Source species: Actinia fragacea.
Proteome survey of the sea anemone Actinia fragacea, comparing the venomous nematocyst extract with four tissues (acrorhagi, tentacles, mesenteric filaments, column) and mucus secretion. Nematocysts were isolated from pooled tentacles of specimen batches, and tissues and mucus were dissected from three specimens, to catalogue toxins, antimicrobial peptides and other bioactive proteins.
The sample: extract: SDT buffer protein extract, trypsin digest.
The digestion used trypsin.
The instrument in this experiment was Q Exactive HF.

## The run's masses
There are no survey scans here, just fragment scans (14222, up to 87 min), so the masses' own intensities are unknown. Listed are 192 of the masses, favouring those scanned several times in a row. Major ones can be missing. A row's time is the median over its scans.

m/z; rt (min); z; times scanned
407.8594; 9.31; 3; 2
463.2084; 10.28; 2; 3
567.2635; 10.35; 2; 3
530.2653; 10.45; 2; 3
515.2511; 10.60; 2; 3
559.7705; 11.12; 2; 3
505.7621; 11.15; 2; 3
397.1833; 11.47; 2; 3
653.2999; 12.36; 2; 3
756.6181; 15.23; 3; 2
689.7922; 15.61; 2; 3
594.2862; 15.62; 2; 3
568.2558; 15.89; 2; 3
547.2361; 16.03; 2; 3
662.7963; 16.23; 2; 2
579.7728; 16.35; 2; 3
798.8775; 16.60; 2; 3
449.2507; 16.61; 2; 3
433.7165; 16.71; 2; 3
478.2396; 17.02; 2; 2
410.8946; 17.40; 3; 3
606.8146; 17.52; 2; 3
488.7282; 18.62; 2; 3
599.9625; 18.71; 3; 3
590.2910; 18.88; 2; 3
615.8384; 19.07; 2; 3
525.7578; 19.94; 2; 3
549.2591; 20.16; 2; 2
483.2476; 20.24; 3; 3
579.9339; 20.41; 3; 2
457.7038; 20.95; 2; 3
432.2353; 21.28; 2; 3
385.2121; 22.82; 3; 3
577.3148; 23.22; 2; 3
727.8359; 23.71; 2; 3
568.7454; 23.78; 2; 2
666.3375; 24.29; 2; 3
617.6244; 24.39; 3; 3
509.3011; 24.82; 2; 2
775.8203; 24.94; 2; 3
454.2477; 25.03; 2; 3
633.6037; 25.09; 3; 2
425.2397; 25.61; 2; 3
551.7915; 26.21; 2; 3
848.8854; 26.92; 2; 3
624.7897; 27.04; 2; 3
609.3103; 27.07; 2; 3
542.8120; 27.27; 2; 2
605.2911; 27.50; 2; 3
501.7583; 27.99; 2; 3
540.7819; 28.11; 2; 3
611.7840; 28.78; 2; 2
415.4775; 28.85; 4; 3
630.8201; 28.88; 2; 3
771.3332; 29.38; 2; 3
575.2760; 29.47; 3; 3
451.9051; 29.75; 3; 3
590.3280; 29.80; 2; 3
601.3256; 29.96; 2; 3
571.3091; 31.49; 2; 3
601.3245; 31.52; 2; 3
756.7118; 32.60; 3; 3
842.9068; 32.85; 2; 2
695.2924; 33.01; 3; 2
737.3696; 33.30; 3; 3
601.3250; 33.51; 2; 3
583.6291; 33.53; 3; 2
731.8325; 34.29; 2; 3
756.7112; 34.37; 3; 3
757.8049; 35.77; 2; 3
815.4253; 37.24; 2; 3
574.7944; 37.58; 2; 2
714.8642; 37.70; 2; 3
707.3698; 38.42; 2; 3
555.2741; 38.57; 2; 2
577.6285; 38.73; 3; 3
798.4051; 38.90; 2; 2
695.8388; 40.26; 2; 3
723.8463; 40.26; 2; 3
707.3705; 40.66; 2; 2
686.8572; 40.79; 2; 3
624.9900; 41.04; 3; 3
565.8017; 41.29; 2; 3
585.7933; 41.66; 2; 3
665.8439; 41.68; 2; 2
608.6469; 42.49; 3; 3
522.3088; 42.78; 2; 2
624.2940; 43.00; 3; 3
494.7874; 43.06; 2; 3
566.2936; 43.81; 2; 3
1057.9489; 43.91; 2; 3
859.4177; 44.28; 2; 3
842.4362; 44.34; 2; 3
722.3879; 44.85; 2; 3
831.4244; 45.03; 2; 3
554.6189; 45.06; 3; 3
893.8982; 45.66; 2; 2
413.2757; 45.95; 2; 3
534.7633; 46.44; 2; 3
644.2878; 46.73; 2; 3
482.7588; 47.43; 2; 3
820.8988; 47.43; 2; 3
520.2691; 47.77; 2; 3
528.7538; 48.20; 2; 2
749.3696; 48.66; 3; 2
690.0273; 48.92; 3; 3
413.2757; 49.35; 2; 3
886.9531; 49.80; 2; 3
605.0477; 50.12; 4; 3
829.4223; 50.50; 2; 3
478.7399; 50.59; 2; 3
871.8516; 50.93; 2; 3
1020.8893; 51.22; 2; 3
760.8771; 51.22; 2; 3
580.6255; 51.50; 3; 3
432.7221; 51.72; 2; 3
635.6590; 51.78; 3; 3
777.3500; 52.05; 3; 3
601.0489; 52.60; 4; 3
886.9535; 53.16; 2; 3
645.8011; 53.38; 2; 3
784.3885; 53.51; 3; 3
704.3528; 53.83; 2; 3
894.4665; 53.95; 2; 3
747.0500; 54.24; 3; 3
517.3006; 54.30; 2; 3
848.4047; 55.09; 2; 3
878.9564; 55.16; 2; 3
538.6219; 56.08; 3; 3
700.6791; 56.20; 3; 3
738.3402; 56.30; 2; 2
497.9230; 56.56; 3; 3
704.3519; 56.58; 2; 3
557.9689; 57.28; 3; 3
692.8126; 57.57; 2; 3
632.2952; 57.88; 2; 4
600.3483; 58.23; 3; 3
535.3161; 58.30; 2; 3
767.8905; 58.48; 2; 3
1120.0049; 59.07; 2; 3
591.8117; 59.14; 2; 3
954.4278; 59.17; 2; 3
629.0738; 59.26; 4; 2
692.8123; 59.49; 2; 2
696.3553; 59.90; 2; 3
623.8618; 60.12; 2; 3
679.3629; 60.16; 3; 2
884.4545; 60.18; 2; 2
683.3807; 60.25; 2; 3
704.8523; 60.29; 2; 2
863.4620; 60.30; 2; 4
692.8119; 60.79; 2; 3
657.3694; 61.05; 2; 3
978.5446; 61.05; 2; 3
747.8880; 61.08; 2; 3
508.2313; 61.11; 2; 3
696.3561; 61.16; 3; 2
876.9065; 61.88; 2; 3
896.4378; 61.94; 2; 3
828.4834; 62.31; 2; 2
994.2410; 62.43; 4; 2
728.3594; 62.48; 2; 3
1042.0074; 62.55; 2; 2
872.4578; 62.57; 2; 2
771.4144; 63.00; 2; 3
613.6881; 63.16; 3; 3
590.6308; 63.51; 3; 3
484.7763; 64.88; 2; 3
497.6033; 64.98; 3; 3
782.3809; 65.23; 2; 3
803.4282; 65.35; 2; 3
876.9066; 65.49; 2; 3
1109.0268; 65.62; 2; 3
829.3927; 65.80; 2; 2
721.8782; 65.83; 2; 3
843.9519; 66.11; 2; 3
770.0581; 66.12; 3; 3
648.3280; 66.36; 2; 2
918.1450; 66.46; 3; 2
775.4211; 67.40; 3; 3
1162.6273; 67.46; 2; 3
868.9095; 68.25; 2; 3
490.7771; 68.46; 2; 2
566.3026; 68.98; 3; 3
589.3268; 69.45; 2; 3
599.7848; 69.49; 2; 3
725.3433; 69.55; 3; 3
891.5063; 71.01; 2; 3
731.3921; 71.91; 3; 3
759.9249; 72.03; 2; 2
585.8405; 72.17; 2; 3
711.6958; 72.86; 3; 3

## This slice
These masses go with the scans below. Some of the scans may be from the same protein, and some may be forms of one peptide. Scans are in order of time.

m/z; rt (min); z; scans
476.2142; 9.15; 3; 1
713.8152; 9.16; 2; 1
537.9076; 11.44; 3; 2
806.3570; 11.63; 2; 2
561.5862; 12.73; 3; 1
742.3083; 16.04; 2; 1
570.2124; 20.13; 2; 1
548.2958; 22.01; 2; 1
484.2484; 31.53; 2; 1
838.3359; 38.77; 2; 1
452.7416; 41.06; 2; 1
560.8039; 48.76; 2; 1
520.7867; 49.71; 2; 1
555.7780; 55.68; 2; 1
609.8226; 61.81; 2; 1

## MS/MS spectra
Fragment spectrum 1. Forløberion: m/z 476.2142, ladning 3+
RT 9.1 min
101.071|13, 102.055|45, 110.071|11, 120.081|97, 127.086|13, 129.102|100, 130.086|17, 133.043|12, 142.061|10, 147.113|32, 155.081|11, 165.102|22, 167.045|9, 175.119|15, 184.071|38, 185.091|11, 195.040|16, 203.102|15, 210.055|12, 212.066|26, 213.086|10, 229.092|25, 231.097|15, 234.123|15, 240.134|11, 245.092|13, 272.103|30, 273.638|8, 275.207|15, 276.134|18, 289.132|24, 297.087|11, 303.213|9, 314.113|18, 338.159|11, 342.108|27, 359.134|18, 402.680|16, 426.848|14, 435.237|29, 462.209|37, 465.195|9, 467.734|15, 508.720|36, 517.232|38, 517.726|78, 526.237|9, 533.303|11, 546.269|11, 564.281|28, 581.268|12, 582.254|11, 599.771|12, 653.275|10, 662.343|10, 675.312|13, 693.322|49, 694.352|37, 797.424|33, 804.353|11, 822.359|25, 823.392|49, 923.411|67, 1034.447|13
Proposed sequence: NNFQTEEEC[Carbamidomethyl]KK (prob. 99%)
From: BPTI/Kunitz domain-containing protein-like (LOC116302195, A0A6P8IKU1, Actinia tenebrosa)
Peak annotations:
| m/z | ion |
|---|---|
| 101.07 | imm Q |
| 102.06 | imm E |
| 120.08 | imm F |
| 129.10 | y1-18 |
| 130.09 | y1-17 |
| 133.04 | imm C(cam) |
| 147.11 | y1 |
| 203.10 | TE-28 internal |
| 212.07 | b2-17 |
| 213.09 | TE-18 internal |
| 229.09 | b2 |
| 231.10 | TE internal |
| 273.64 | y4-18(2+) |
| 275.21 | y2 |
| 276.13 | FQ internal |
| 289.13 | C[Carbamidomethyl]K internal |
| 338.16 | y5-18(2+) |
| 359.13 | b3-17 |
| 402.68 | y6-18(2+) |
| 435.24 | y3 |
| 462.21 | y7(2+) |
| 517.23 | y8-18(2+) |
| 517.73 | y8-17(2+) |
| 526.24 | y8(2+) |
| 546.27 | y4-18 |
| 564.28 | y4 |
| 599.77 | y9(2+) |
| 675.31 | y5-18 |
| 693.32 | y5 |
| 804.35 | y6-18 |
| 822.36 | y6 |
| 923.41 | y7 |
| 1034.45 | y8-17 |

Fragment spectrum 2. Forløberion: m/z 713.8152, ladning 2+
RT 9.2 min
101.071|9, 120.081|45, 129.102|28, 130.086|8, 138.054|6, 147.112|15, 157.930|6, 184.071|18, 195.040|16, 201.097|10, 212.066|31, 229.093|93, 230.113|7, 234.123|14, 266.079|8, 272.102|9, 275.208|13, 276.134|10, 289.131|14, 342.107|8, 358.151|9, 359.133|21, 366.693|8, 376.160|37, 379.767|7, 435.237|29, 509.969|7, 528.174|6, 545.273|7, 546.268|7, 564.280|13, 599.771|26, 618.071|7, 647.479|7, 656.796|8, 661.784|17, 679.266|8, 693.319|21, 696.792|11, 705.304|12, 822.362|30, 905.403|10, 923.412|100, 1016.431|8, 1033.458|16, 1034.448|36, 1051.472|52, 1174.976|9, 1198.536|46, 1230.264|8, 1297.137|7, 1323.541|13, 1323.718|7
Same neutral mass as scan 1, at another charge and at about the same time. The peaks in common include that scan's y1, y2, y3, y4, y5, y6, y7 and y9(2+).
Proposed sequence: NNFQTEEEC[Carbamidomethyl]KK (prob. 99%)
From: BPTI/Kunitz domain-containing protein-like (LOC116302195, A0A6P8IKU1, Actinia tenebrosa)
Peak annotations:
| m/z | ion |
|---|---|
| 101.07 | imm Q |
| 120.08 | imm F |
| 129.10 | y1-18 |
| 130.09 | y1-17 |
| 147.11 | y1 |
| 201.10 | a2 |
| 212.07 | b2-17 |
| 229.09 | b2 |
| 230.11 | QT internal |
| 275.21 | y2 |
| 276.13 | FQ internal |
| 289.13 | C[Carbamidomethyl]K internal |
| 358.15 | b3-18 |
| 359.13 | b3-17 |
| 376.16 | b3 |
| 435.24 | y3 |
| 546.27 | y4-18 |
| 564.28 | y4 |
| 599.77 | y9(2+) |
| 656.80 | y10(2+) |
| 693.32 | y5 |
| 705.30 | precursor-17(2+) |
| 822.36 | y6 |
| 905.40 | y7-18 |
| 923.41 | y7 |
| 1033.46 | y8-18 |
| 1034.45 | y8-17 |
| 1051.47 | y8 |
| 1198.54 | y9 |

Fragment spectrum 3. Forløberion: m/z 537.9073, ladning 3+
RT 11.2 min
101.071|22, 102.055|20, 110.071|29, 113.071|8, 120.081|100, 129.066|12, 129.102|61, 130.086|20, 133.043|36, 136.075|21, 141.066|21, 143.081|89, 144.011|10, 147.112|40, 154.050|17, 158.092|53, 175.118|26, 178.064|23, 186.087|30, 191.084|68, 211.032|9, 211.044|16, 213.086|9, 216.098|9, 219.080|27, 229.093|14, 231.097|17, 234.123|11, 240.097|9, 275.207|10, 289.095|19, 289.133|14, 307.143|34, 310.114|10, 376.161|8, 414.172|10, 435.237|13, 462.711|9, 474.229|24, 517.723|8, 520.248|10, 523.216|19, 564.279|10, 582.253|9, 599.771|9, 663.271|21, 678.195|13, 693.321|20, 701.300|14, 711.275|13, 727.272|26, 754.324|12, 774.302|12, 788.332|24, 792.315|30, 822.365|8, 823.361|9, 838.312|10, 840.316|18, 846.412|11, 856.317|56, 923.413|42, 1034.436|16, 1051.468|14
Against scan 1, the neutral mass is about 185.08 Da heavier. The peaks in common include scan 1's y1, y2, y3, y4, y5, y6, y7 and y9(2+). Moved by the same mass: that scan's b2 to 414.17 (b4 here).
Proposed sequence: NANNFQTEEEC[Carbamidomethyl]KK (prob. 99%)
From: BPTI/Kunitz domain-containing protein-like (LOC116302195, A0A6P8IKU1, Actinia tenebrosa)
Peak annotations:
| m/z | ion |
|---|---|
| 101.07 | imm Q |
| 102.06 | imm E |
| 120.08 | imm F |
| 129.10 | y1-18 |
| 130.09 | y1-17 |
| 133.04 | imm C(cam) |
| 147.11 | y1 |
| 158.09 | a2 |
| 186.09 | b2 |
| 275.21 | y2 |
| 376.16 | NNF internal |
| 414.17 | b4 |
| 435.24 | y3 |
| 517.72 | y8-17(2+) |
| 564.28 | y4 |
| 599.77 | y9(2+) |
| 693.32 | y5 |
| 822.37 | y6 |
| 923.41 | y7 |
| 1034.44 | y8-17 |
| 1051.47 | y8 |

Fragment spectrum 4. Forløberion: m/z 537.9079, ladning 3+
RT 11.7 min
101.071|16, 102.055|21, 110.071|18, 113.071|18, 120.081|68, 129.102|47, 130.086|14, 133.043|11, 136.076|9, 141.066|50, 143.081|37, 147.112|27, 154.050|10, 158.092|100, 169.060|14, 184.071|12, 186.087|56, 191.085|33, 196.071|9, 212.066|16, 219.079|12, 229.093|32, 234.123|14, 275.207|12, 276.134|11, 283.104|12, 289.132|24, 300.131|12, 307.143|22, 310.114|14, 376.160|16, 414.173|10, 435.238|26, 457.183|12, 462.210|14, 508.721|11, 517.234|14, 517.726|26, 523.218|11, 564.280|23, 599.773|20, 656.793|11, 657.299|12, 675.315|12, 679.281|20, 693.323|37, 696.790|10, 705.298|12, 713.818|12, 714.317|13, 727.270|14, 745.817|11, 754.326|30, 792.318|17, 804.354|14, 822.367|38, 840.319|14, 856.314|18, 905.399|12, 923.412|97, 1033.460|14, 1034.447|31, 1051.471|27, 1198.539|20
The same precursor as scan 3. The peaks in common include scan 3's y2, y3, y4, y5, y6, y7, y8 and y9(2+).
Proposed sequence: NANNFQTEEEC[Carbamidomethyl]KK (prob. 99%)
From: BPTI/Kunitz domain-containing protein-like (LOC116302195, A0A6P8IKU1, Actinia tenebrosa)
Peak annotations:
| m/z | ion |
|---|---|
| 101.07 | imm Q |
| 102.06 | imm E |
| 120.08 | imm F |
| 129.10 | y1-18 |
| 130.09 | y1-17 |
| 133.04 | imm C(cam) |
| 147.11 | y1 |
| 158.09 | a2 |
| 169.06 | b2-17 |
| 186.09 | b2 |
| 229.09 | NN internal |
| 275.21 | y2 |
| 276.13 | FQ internal |
| 283.10 | b3-17 |
| 289.13 | C[Carbamidomethyl]K internal |
| 300.13 | b3 |
| 376.16 | NNF internal |
| 414.17 | b4 |
| 435.24 | y3 |
| 462.21 | y7(2+) |
| 517.23 | y8-18(2+) |
| 517.73 | y8-17(2+) |
| 564.28 | y4 |
| 599.77 | y9(2+) |
| 656.79 | y10(2+) |
| 657.30 | y10(2+) M+1 |
| 675.32 | y5-18 |
| 693.32 | y5 |
| 705.30 | y11-17(2+) |
| 713.82 | y11(2+) |
| 714.32 | y11(2+) M+1 |
| 804.35 | y6-18 |
| 822.37 | y6 |
| 905.40 | y7-18 |
| 923.41 | y7 |
| 1033.46 | y8-18 |
| 1034.45 | y8-17 |
| 1051.47 | y8 |
| 1198.54 | y9 |

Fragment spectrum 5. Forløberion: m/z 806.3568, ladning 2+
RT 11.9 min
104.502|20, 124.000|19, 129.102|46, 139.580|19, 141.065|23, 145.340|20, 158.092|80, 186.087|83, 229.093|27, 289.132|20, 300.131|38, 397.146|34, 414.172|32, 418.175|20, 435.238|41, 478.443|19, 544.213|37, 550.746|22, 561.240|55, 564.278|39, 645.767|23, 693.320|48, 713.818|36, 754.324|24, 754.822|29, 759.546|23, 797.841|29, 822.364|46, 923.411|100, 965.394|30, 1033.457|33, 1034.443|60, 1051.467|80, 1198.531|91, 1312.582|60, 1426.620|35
Same neutral mass as scan 3, at another charge. The peaks in common include that scan's b2, b4, y3, y4, y5, y6, y7 and y8.
Proposed sequence: NANNFQTEEEC[Carbamidomethyl]KK (prob. 99%)
From: BPTI/Kunitz domain-containing protein-like (LOC116302195, A0A6P8IKU1, Actinia tenebrosa)
Peak annotations:
| m/z | ion |
|---|---|
| 129.10 | y1-18 |
| 158.09 | a2 |
| 186.09 | b2 |
| 229.09 | NN internal |
| 289.13 | C[Carbamidomethyl]K internal |
| 300.13 | b3 |
| 397.15 | b4-17 |
| 414.17 | b4 |
| 418.18 | EC[Carbamidomethyl]K internal |
| 435.24 | y3 |
| 544.21 | b5-17 |
| 561.24 | b5 |
| 564.28 | y4 |
| 693.32 | y5 |
| 713.82 | y11(2+) |
| 797.84 | precursor-17(2+) |
| 822.36 | y6 |
| 923.41 | y7 |
| 1033.46 | y8-18 |
| 1034.44 | y8-17 |
| 1051.47 | y8 |
| 1198.53 | y9 |
| 1312.58 | y10 |
| 1426.62 | y11 |

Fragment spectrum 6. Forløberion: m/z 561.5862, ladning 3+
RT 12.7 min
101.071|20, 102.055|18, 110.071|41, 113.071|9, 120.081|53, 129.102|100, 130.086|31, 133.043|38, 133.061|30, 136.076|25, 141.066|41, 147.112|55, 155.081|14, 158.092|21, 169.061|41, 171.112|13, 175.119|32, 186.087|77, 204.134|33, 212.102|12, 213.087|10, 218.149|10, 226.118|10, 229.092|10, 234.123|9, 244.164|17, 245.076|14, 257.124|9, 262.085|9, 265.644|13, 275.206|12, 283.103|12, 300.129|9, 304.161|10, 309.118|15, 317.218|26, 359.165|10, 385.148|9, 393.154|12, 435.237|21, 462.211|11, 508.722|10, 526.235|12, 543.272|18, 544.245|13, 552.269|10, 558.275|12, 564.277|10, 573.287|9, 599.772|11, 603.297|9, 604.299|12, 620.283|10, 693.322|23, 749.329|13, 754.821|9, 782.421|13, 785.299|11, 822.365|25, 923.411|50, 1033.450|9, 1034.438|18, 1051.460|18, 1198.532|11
Against scan 4, this peptide measures about 71.03 Da heavier. The peaks in common include that scan's y4, y5, y6, y7, y7(2+), y8, y9 and y9(2+). Moved by the same mass, divided by the ion's charge: that scan's b2 to 257.12 (b3 here), y11(2+) to 749.33 (y12(2+) here).
Proposed sequence: ANANNFQTEEEC[Carbamidomethyl]KK (prob. 99%)
From: BPTI/Kunitz domain-containing protein-like (LOC116302195, A0A6P8IKU1, Actinia tenebrosa)
Peak annotations:
| m/z | ion |
|---|---|
| 101.07 | imm Q |
| 102.06 | imm E |
| 120.08 | imm F |
| 129.10 | y1-18 |
| 130.09 | y1-17 |
| 133.04 | imm C(cam) |
| 147.11 | y1 |
| 158.09 | a2 |
| 169.06 | b2-17 |
| 186.09 | b2 |
| 229.09 | NN internal |
| 257.12 | b3 |
| 275.21 | y2 |
| 300.13 | NAN internal |
| 435.24 | y3 |
| 462.21 | y7(2+) |
| 526.24 | y8(2+) |
| 564.28 | y4 |
| 599.77 | y9(2+) |
| 693.32 | y5 |
| 749.33 | y12(2+) |
| 822.37 | y6 |
| 923.41 | y7 |
| 1033.45 | y8-18 |
| 1034.44 | y8-17 |
| 1051.46 | y8 |
| 1198.53 | y9 |

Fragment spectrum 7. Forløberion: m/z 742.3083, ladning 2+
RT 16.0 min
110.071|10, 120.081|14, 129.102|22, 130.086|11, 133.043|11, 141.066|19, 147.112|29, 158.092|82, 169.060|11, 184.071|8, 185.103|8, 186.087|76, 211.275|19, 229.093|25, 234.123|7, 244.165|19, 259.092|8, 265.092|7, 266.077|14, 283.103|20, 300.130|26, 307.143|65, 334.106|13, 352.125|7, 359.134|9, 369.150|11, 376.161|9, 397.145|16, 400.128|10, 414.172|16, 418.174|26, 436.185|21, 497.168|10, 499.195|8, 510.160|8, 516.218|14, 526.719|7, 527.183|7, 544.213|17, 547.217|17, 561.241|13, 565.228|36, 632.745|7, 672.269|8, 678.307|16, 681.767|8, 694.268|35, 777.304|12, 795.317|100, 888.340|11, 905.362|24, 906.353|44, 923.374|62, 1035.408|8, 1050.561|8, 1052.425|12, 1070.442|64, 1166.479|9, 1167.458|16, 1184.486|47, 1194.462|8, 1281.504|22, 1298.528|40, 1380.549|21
Compared with scan 5, this peptide measures about 128.10 Da lighter. Recurring here: that scan's b2, b3, b4 and b5. Shifted by that mass: that scan's y3 to 307.14 (y2 here), y4 to 436.19 (y3 here), y5 to 565.23 (y4 here), y6 to 694.27 (y5 here), y7 to 795.32 (y6 here).
Proposed sequence: NANNFQTEEEC[Carbamidomethyl]K (prob. 99%)
From: BPTI/Kunitz domain-containing protein-like (LOC116302195, A0A6P8IKU1, Actinia tenebrosa)
Peak annotations:
| m/z | ion |
|---|---|
| 120.08 | imm F |
| 129.10 | y1-18 |
| 130.09 | y1-17 |
| 133.04 | imm C(cam) |
| 147.11 | y1 |
| 158.09 | a2 |
| 169.06 | b2-17 |
| 186.09 | b2 |
| 229.09 | NN internal |
| 259.09 | EE internal |
| 283.10 | b3-17 |
| 300.13 | b3 |
| 307.14 | y2 |
| 376.16 | NNF internal |
| 397.15 | b4-17 |
| 414.17 | b4 |
| 418.17 | y3-18 |
| 436.19 | y3 |
| 526.72 | y8-18(2+) |
| 544.21 | b5-17 |
| 547.22 | y4-18 |
| 561.24 | b5 |
| 565.23 | y4 |
| 672.27 | b6-17 |
| 694.27 | y5 |
| 777.30 | y6-18 |
| 795.32 | y6 |
| 905.36 | y7-18 |
| 906.35 | y7-17 |
| 923.37 | y7 |
| 1052.43 | y8-18 |
| 1070.44 | y8 |
| 1166.48 | y9-18 |
| 1167.46 | y9-17 |
| 1184.49 | y9 |
| 1281.50 | y10-17 |
| 1298.53 | y10 |

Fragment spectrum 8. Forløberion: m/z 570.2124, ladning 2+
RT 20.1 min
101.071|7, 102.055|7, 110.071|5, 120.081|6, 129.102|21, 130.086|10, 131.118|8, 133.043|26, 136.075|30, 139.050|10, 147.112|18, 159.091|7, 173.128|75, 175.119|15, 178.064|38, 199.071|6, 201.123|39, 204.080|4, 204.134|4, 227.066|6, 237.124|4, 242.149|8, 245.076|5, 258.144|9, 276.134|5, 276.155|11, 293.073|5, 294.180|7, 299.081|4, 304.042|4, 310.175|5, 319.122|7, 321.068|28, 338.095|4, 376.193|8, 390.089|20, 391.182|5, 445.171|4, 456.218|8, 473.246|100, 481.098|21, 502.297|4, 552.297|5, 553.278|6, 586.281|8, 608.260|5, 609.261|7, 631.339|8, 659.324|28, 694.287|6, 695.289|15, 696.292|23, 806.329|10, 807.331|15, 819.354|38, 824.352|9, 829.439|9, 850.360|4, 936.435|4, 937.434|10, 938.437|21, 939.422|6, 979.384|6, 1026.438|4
Proposed sequence: C[Carbamidomethyl]C[Carbamidomethyl]C[Carbamidomethyl]WPSGGR (prob. 99%)
From: Small cysteine-rich protein 2-like (Ate-SCRiP, A0A3P8MJV5, Actinia tenebrosa)
Peak annotations:
| m/z | ion |
|---|---|
| 133.04 | a1 |
| 159.09 | imm W |
| 175.12 | y1 |
| 237.12 | y5(2+) |
| 293.07 | a2 |
| 321.07 | b2 |
| 376.19 | y4 |
| 456.22 | y5-17 |
| 473.25 | y5 |
| 481.10 | b3 |
| 659.32 | y6 |
| 819.35 | y7 |
| 979.38 | y8 |

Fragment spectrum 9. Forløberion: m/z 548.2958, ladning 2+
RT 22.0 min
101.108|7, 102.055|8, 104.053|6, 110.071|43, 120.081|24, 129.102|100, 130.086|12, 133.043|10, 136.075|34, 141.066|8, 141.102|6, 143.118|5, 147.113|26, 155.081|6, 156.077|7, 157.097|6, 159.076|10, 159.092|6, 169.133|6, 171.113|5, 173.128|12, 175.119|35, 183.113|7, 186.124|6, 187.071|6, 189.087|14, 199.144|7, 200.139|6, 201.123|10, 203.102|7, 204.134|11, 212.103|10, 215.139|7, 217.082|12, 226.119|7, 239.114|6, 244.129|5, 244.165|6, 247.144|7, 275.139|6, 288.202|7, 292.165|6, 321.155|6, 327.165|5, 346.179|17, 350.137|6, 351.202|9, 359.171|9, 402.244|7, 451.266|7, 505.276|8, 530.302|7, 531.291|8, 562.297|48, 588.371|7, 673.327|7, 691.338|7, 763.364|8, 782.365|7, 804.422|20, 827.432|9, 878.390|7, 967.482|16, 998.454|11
Proposed sequence: KYIEPNFGK (prob. 99%)
From: Metalloendopeptidase (LOC116292807, A0A6P8HTK3, Actinia tenebrosa)
Peak annotations:
| m/z | ion |
|---|---|
| 101.11 | a1 |
| 102.06 | imm E |
| 120.08 | imm F |
| 129.10 | y1-18 |
| 130.09 | y1-17 |
| 136.08 | imm Y |
| 147.11 | y1 |
| 186.12 | y2-18 |
| 204.13 | y2 |
| 275.14 | b2-17 |
| 292.17 | b2 |
| 351.20 | y3 |
| 359.17 | PNF internal |
| 562.30 | y5 |
| 673.33 | y6-18 |
| 691.34 | y6 |
| 804.42 | y7 |
| 967.48 | y8 |

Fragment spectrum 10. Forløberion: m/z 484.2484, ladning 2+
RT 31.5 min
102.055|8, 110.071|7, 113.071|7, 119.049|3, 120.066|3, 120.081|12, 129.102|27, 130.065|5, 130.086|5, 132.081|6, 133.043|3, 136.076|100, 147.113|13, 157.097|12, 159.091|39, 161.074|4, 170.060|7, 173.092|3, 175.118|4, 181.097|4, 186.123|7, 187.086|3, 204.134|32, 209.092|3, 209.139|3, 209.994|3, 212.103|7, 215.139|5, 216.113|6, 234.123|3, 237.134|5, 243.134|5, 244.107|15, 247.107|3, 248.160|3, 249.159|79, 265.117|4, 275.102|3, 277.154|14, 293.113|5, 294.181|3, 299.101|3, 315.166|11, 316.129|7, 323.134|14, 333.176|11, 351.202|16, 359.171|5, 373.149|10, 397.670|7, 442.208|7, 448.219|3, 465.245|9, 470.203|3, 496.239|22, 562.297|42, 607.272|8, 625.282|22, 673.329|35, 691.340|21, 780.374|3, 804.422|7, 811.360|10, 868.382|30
Against scan 9, the neutral mass is about 128.09 Da lighter. Shared peaks include that scan's y1, y2, y3, y5, y6 and y7.
Proposed sequence: YIEPNFGK (prob. 99%)
From: Metalloendopeptidase (LOC116292807, A0A6P8HTK3, Actinia tenebrosa)
Peak annotations:
| m/z | ion |
|---|---|
| 102.06 | imm E |
| 120.08 | imm F |
| 129.10 | y1-18 |
| 130.09 | y1-17 |
| 136.08 | imm Y |
| 147.11 | y1 |
| 186.12 | y2-18 |
| 204.13 | y2 |
| 212.10 | PN internal |
| 215.14 | IE-28 internal |
| 243.13 | IE internal |
| 249.16 | a2 |
| 277.15 | b2 |
| 351.20 | y3 |
| 359.17 | PNF internal |
| 448.22 | y4-17 |
| 465.25 | y4 |
| 562.30 | y5 |
| 673.33 | y6-18 |
| 691.34 | y6 |
| 804.42 | y7 |

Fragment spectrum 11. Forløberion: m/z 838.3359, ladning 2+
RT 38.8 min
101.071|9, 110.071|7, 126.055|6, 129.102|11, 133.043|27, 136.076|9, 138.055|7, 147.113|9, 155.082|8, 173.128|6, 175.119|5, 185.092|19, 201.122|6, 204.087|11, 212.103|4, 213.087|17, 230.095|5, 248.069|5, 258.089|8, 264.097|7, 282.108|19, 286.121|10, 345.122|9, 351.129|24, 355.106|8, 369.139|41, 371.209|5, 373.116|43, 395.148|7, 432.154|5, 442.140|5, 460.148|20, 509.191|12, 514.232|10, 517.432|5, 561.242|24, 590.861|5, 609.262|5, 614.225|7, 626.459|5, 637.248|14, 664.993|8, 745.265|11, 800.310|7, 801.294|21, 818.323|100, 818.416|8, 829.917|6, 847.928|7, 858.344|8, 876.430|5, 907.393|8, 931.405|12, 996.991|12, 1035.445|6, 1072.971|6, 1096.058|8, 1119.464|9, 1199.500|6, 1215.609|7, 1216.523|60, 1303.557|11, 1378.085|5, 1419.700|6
Proposed sequence: DPC[Carbamidomethyl]SPGMLPC[Carbamidomethyl]HNQY (prob. 99%)
From: Small cysteine-rich protein 2-like (Ate-SCRiP, A0A3P8MJV5, Actinia tenebrosa)
Peak annotations:
| m/z | ion |
|---|---|
| 101.07 | imm Q |
| 110.07 | imm H |
| 133.04 | imm C(cam) |
| 136.08 | imm Y |
| 155.08 | PG internal |
| 185.09 | a2 |
| 213.09 | b2 |
| 230.10 | PC[Carbamidomethyl]-28 internal |
| 248.07 | C[Carbamidomethyl]S internal |
| 258.09 | PC[Carbamidomethyl] internal |
| 286.12 | PGM internal |
| 345.12 | a3 |
| 355.11 | b3-18 |
| 373.12 | b3 |
| 395.15 | PC[Carbamidomethyl]H internal |
| 432.15 | a4 |
| 442.14 | b4-18 |
| 460.15 | b4 |
| 509.19 | PC[Carbamidomethyl]HN internal |
| 561.24 | y4 |
| 614.23 | b6 |
| 637.25 | PC[Carbamidomethyl]HNQ internal |
| 745.27 | b7 |
| 801.29 | y6-17 |
| 818.32 | y6 |
| 858.34 | b8 |
| 931.41 | y7 |
| 1119.46 | y9 |
| 1199.50 | y10-17 |
| 1216.52 | y10 |
| 1303.56 | y11 |

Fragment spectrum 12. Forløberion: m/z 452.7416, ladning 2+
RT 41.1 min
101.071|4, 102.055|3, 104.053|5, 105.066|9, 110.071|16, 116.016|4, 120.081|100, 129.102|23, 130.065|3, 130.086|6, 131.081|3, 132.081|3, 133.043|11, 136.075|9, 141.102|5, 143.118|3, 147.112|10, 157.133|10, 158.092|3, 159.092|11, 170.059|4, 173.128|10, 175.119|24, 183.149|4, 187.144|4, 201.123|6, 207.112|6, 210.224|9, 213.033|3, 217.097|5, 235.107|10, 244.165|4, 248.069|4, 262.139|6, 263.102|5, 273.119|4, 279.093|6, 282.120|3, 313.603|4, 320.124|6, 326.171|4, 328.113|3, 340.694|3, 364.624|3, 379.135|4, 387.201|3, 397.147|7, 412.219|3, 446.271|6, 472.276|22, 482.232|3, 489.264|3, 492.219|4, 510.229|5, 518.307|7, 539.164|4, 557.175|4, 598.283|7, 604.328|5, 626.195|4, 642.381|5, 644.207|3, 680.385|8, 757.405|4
Proposed sequence: FDGIPLDK (prob. 99%)
From: methylmalonyl-CoA mutase (LOC116299207, A0A6P8I564, Actinia tenebrosa)
Peak annotations:
| m/z | ion |
|---|---|
| 120.08 | imm F |
| 129.10 | y1-18 |
| 130.09 | y1-17 |
| 147.11 | y1 |
| 235.11 | a2 |
| 262.14 | y2 |
| 263.10 | b2 |
| 320.12 | b3 |
| 326.17 | PLD internal |
| 472.28 | y4 |
| 642.38 | y6 |
| 757.41 | y7 |

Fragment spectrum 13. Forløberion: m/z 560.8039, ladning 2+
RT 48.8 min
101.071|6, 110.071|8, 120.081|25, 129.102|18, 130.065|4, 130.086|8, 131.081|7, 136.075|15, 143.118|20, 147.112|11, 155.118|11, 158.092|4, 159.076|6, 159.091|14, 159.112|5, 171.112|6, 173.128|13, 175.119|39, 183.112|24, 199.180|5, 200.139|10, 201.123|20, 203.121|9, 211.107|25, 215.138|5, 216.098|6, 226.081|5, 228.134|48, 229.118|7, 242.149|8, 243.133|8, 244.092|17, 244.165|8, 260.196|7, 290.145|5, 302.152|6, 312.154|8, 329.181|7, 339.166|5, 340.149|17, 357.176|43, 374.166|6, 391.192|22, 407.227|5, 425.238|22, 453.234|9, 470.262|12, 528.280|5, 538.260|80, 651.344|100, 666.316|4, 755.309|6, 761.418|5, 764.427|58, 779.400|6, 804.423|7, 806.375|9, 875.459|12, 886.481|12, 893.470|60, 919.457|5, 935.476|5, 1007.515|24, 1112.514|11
Proposed sequence: LNELLFTDR (prob. 99%)
From: Uncharacterized protein LOC116305274 (LOC116305274, A0A6P8IYI5, Actinia tenebrosa)
Peak annotations:
| m/z | ion |
|---|---|
| 120.08 | imm F |
| 158.09 | y1-17 |
| 175.12 | y1 |
| 200.14 | a2 |
| 211.11 | b2-17 |
| 215.14 | EL-28 internal |
| 216.10 | NE-28 internal |
| 226.08 | NE-18 internal |
| 228.13 | b2 |
| 243.13 | EL internal |
| 244.09 | NE internal |
| 290.15 | y2 |
| 329.18 | a3 |
| 339.17 | b3-18 |
| 340.15 | b3-17 |
| 357.18 | b3 |
| 374.17 | y3-17 |
| 391.19 | y3 |
| 453.23 | b4-17 |
| 470.26 | b4 |
| 538.26 | y4 |
| 651.34 | y5 |
| 764.43 | y6 |
| 875.46 | y7-18 |
| 893.47 | y7 |
| 1007.52 | y8 |

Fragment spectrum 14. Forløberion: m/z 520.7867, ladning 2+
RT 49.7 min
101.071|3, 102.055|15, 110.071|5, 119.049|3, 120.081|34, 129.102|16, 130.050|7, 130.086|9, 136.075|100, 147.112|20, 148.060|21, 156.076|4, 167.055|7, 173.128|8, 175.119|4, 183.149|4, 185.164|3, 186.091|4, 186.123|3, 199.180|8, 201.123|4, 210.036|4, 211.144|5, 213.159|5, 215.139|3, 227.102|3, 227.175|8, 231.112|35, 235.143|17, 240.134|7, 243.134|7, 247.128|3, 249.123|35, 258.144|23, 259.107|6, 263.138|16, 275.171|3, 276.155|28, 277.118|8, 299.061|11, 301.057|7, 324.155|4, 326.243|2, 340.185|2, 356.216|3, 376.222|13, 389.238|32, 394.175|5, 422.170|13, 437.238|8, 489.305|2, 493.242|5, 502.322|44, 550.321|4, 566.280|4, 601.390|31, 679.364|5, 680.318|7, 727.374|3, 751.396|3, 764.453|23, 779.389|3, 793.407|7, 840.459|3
Proposed sequence: EFYVIIEK (prob. 99%)
From: ZP domain-containing protein-like isoform X1 (LOC116301747, A0A6P8IIX6, Actinia tenebrosa)
Peak annotations:
| m/z | ion |
|---|---|
| 102.06 | a1 |
| 120.08 | imm F |
| 129.10 | y1-18 |
| 130.09 | y1-17 |
| 136.08 | imm Y |
| 147.11 | y1 |
| 185.16 | VI-28 internal |
| 199.18 | II-28 internal |
| 213.16 | VI internal |
| 215.14 | IE-28 internal |
| 227.18 | II internal |
| 235.14 | YV-28 internal |
| 243.13 | IE internal |
| 249.12 | a2 |
| 258.14 | y2-18 |
| 259.11 | b2-18 |
| 263.14 | YV internal |
| 276.16 | y2 |
| 277.12 | b2 |
| 326.24 | VII internal |
| 356.22 | IIE internal |
| 376.22 | YVI internal |
| 389.24 | y3 |
| 422.17 | b3-18 |
| 489.31 | YVII internal |
| 502.32 | y4 |
| 601.39 | y5 |
| 764.45 | y6 |

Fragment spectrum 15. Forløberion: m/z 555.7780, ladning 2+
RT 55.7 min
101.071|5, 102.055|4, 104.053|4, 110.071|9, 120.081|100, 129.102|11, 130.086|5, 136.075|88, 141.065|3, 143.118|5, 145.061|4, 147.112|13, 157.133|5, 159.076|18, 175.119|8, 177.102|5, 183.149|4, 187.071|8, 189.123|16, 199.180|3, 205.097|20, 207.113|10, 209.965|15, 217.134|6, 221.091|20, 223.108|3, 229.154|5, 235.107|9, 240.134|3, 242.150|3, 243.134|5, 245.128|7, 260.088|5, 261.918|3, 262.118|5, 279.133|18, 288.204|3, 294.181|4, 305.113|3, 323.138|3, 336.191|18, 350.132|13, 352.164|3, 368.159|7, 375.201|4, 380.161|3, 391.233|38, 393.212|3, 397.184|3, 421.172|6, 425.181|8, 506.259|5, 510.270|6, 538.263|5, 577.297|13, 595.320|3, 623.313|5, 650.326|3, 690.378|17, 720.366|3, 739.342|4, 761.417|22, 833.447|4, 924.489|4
Proposed sequence: DAYAIADPFK (prob. 99%)
From: Arsenite methyltransferase (LOC116304912, A0A6P8IX11, Actinia tenebrosa)
Peak annotations:
| m/z | ion |
|---|---|
| 120.08 | imm F |
| 129.10 | y1-18 |
| 130.09 | y1-17 |
| 136.08 | imm Y |
| 147.11 | y1 |
| 159.08 | a2 |
| 187.07 | b2 |
| 207.11 | AY-28 internal |
| 217.13 | PF-28 internal |
| 235.11 | AY internal |
| 245.13 | PF internal |
| 294.18 | y2 |
| 350.13 | b3 |
| 391.23 | y3 |
| 421.17 | b4 |
| 506.26 | y4 |
| 577.30 | y5 |
| 690.38 | y6 |
| 761.42 | y7 |
| 924.49 | y8 |

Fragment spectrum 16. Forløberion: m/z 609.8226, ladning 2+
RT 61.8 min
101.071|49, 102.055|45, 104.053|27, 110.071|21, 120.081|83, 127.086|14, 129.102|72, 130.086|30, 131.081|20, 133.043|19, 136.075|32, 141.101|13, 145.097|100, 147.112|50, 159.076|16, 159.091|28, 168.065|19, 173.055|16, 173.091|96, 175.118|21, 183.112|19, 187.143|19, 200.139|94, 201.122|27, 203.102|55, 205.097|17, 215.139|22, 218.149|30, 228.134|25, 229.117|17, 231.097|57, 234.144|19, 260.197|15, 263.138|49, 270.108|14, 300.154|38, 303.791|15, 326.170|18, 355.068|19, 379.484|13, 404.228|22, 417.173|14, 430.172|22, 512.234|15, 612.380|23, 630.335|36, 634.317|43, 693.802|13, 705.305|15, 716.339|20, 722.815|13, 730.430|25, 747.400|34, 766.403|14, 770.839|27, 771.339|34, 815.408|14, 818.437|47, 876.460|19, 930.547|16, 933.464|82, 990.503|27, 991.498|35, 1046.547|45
Proposed sequence: TALDAITEWAK (prob. 99%)
From: methylmalonyl-CoA mutase (LOC116299207, A0A6P8I564, Actinia tenebrosa)
Peak annotations:
| m/z | ion |
|---|---|
| 102.06 | imm E |
| 129.10 | y1-18 |
| 130.09 | y1-17 |
| 145.10 | a2 |
| 147.11 | y1 |
| 159.09 | imm W |
| 173.09 | b2 |
| 200.14 | y2-18 |
| 201.12 | y2-17 |
| 218.15 | y2 |
| 300.15 | ALD internal |
| 404.23 | y3 |
| 417.17 | TEW internal |
| 634.32 | y5 |
| 747.40 | y6 |
| 815.41 | b8 |
| 818.44 | y7 |
| 933.46 | y8 |
| 1046.55 | y9 |

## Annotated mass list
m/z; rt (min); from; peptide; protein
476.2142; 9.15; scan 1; NNFQTEEEC[Carbamidomethyl]KK; BPTI/Kunitz domain-containing protein-like (A0A6P8IKU1)
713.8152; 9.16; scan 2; NNFQTEEEC[Carbamidomethyl]KK; BPTI/Kunitz domain-containing protein-like (A0A6P8IKU1)
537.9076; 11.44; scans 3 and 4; NANNFQTEEEC[Carbamidomethyl]KK; BPTI/Kunitz domain-containing protein-like (A0A6P8IKU1)
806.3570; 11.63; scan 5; NANNFQTEEEC[Carbamidomethyl]KK; BPTI/Kunitz domain-containing protein-like (A0A6P8IKU1)
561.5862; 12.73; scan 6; ANANNFQTEEEC[Carbamidomethyl]KK; BPTI/Kunitz domain-containing protein-like (A0A6P8IKU1)
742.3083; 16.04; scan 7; NANNFQTEEEC[Carbamidomethyl]K; BPTI/Kunitz domain-containing protein-like (A0A6P8IKU1)
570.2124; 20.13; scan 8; C[Carbamidomethyl]C[Carbamidomethyl]C[Carbamidomethyl]WPSGGR; Ate-SCRiP
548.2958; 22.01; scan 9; KYIEPNFGK; Metalloendopeptidase (A0A6P8HTK3)
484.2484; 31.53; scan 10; YIEPNFGK; Metalloendopeptidase (A0A6P8HTK3)
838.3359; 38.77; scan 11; DPC[Carbamidomethyl]SPGMLPC[Carbamidomethyl]HNQY; Ate-SCRiP
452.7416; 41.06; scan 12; FDGIPLDK; methylmalonyl-CoA mutase (A0A6P8I564)
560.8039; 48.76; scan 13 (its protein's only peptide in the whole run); LNELLFTDR; Uncharacterized protein LOC116305274 (A0A6P8IYI5) (rests on one peptide)
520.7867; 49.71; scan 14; EFYVIIEK; ZP domain-containing protein-like isoform X1 (A0A6P8IIX6)
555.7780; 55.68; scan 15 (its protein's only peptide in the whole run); DAYAIADPFK; Arsenite methyltransferase (A0A6P8IX11) (rests on one peptide)
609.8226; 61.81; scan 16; TALDAITEWAK; methylmalonyl-CoA mutase (A0A6P8I564)

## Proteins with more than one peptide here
- Scans 1, 2, 3, 4, 5, 6 and 7: 4 peptides of BPTI/Kunitz domain-containing protein-like (LOC116302195, A0A6P8IKU1, Actinia tenebrosa). These scans cover residues 78-90 and 144-157 of its 160 residues.
- Scans 8 and 11: 2 peptides of Small cysteine-rich protein 2-like (Ate-SCRiP, A0A3P8MJV5, Actinia tenebrosa). These scans cover residues 67-80 and 89-97 of its 98 residues.
- Scans 9 and 10: 2 peptides of Metalloendopeptidase (LOC116292807, A0A6P8HTK3, Actinia tenebrosa). These scans cover residues 174-182 of its 259 residues.
- Scans 12 and 16: 2 peptides of methylmalonyl-CoA mutase (LOC116299207, A0A6P8I564, Actinia tenebrosa). These scans cover residues 169-176 and 527-537 of its 746 residues.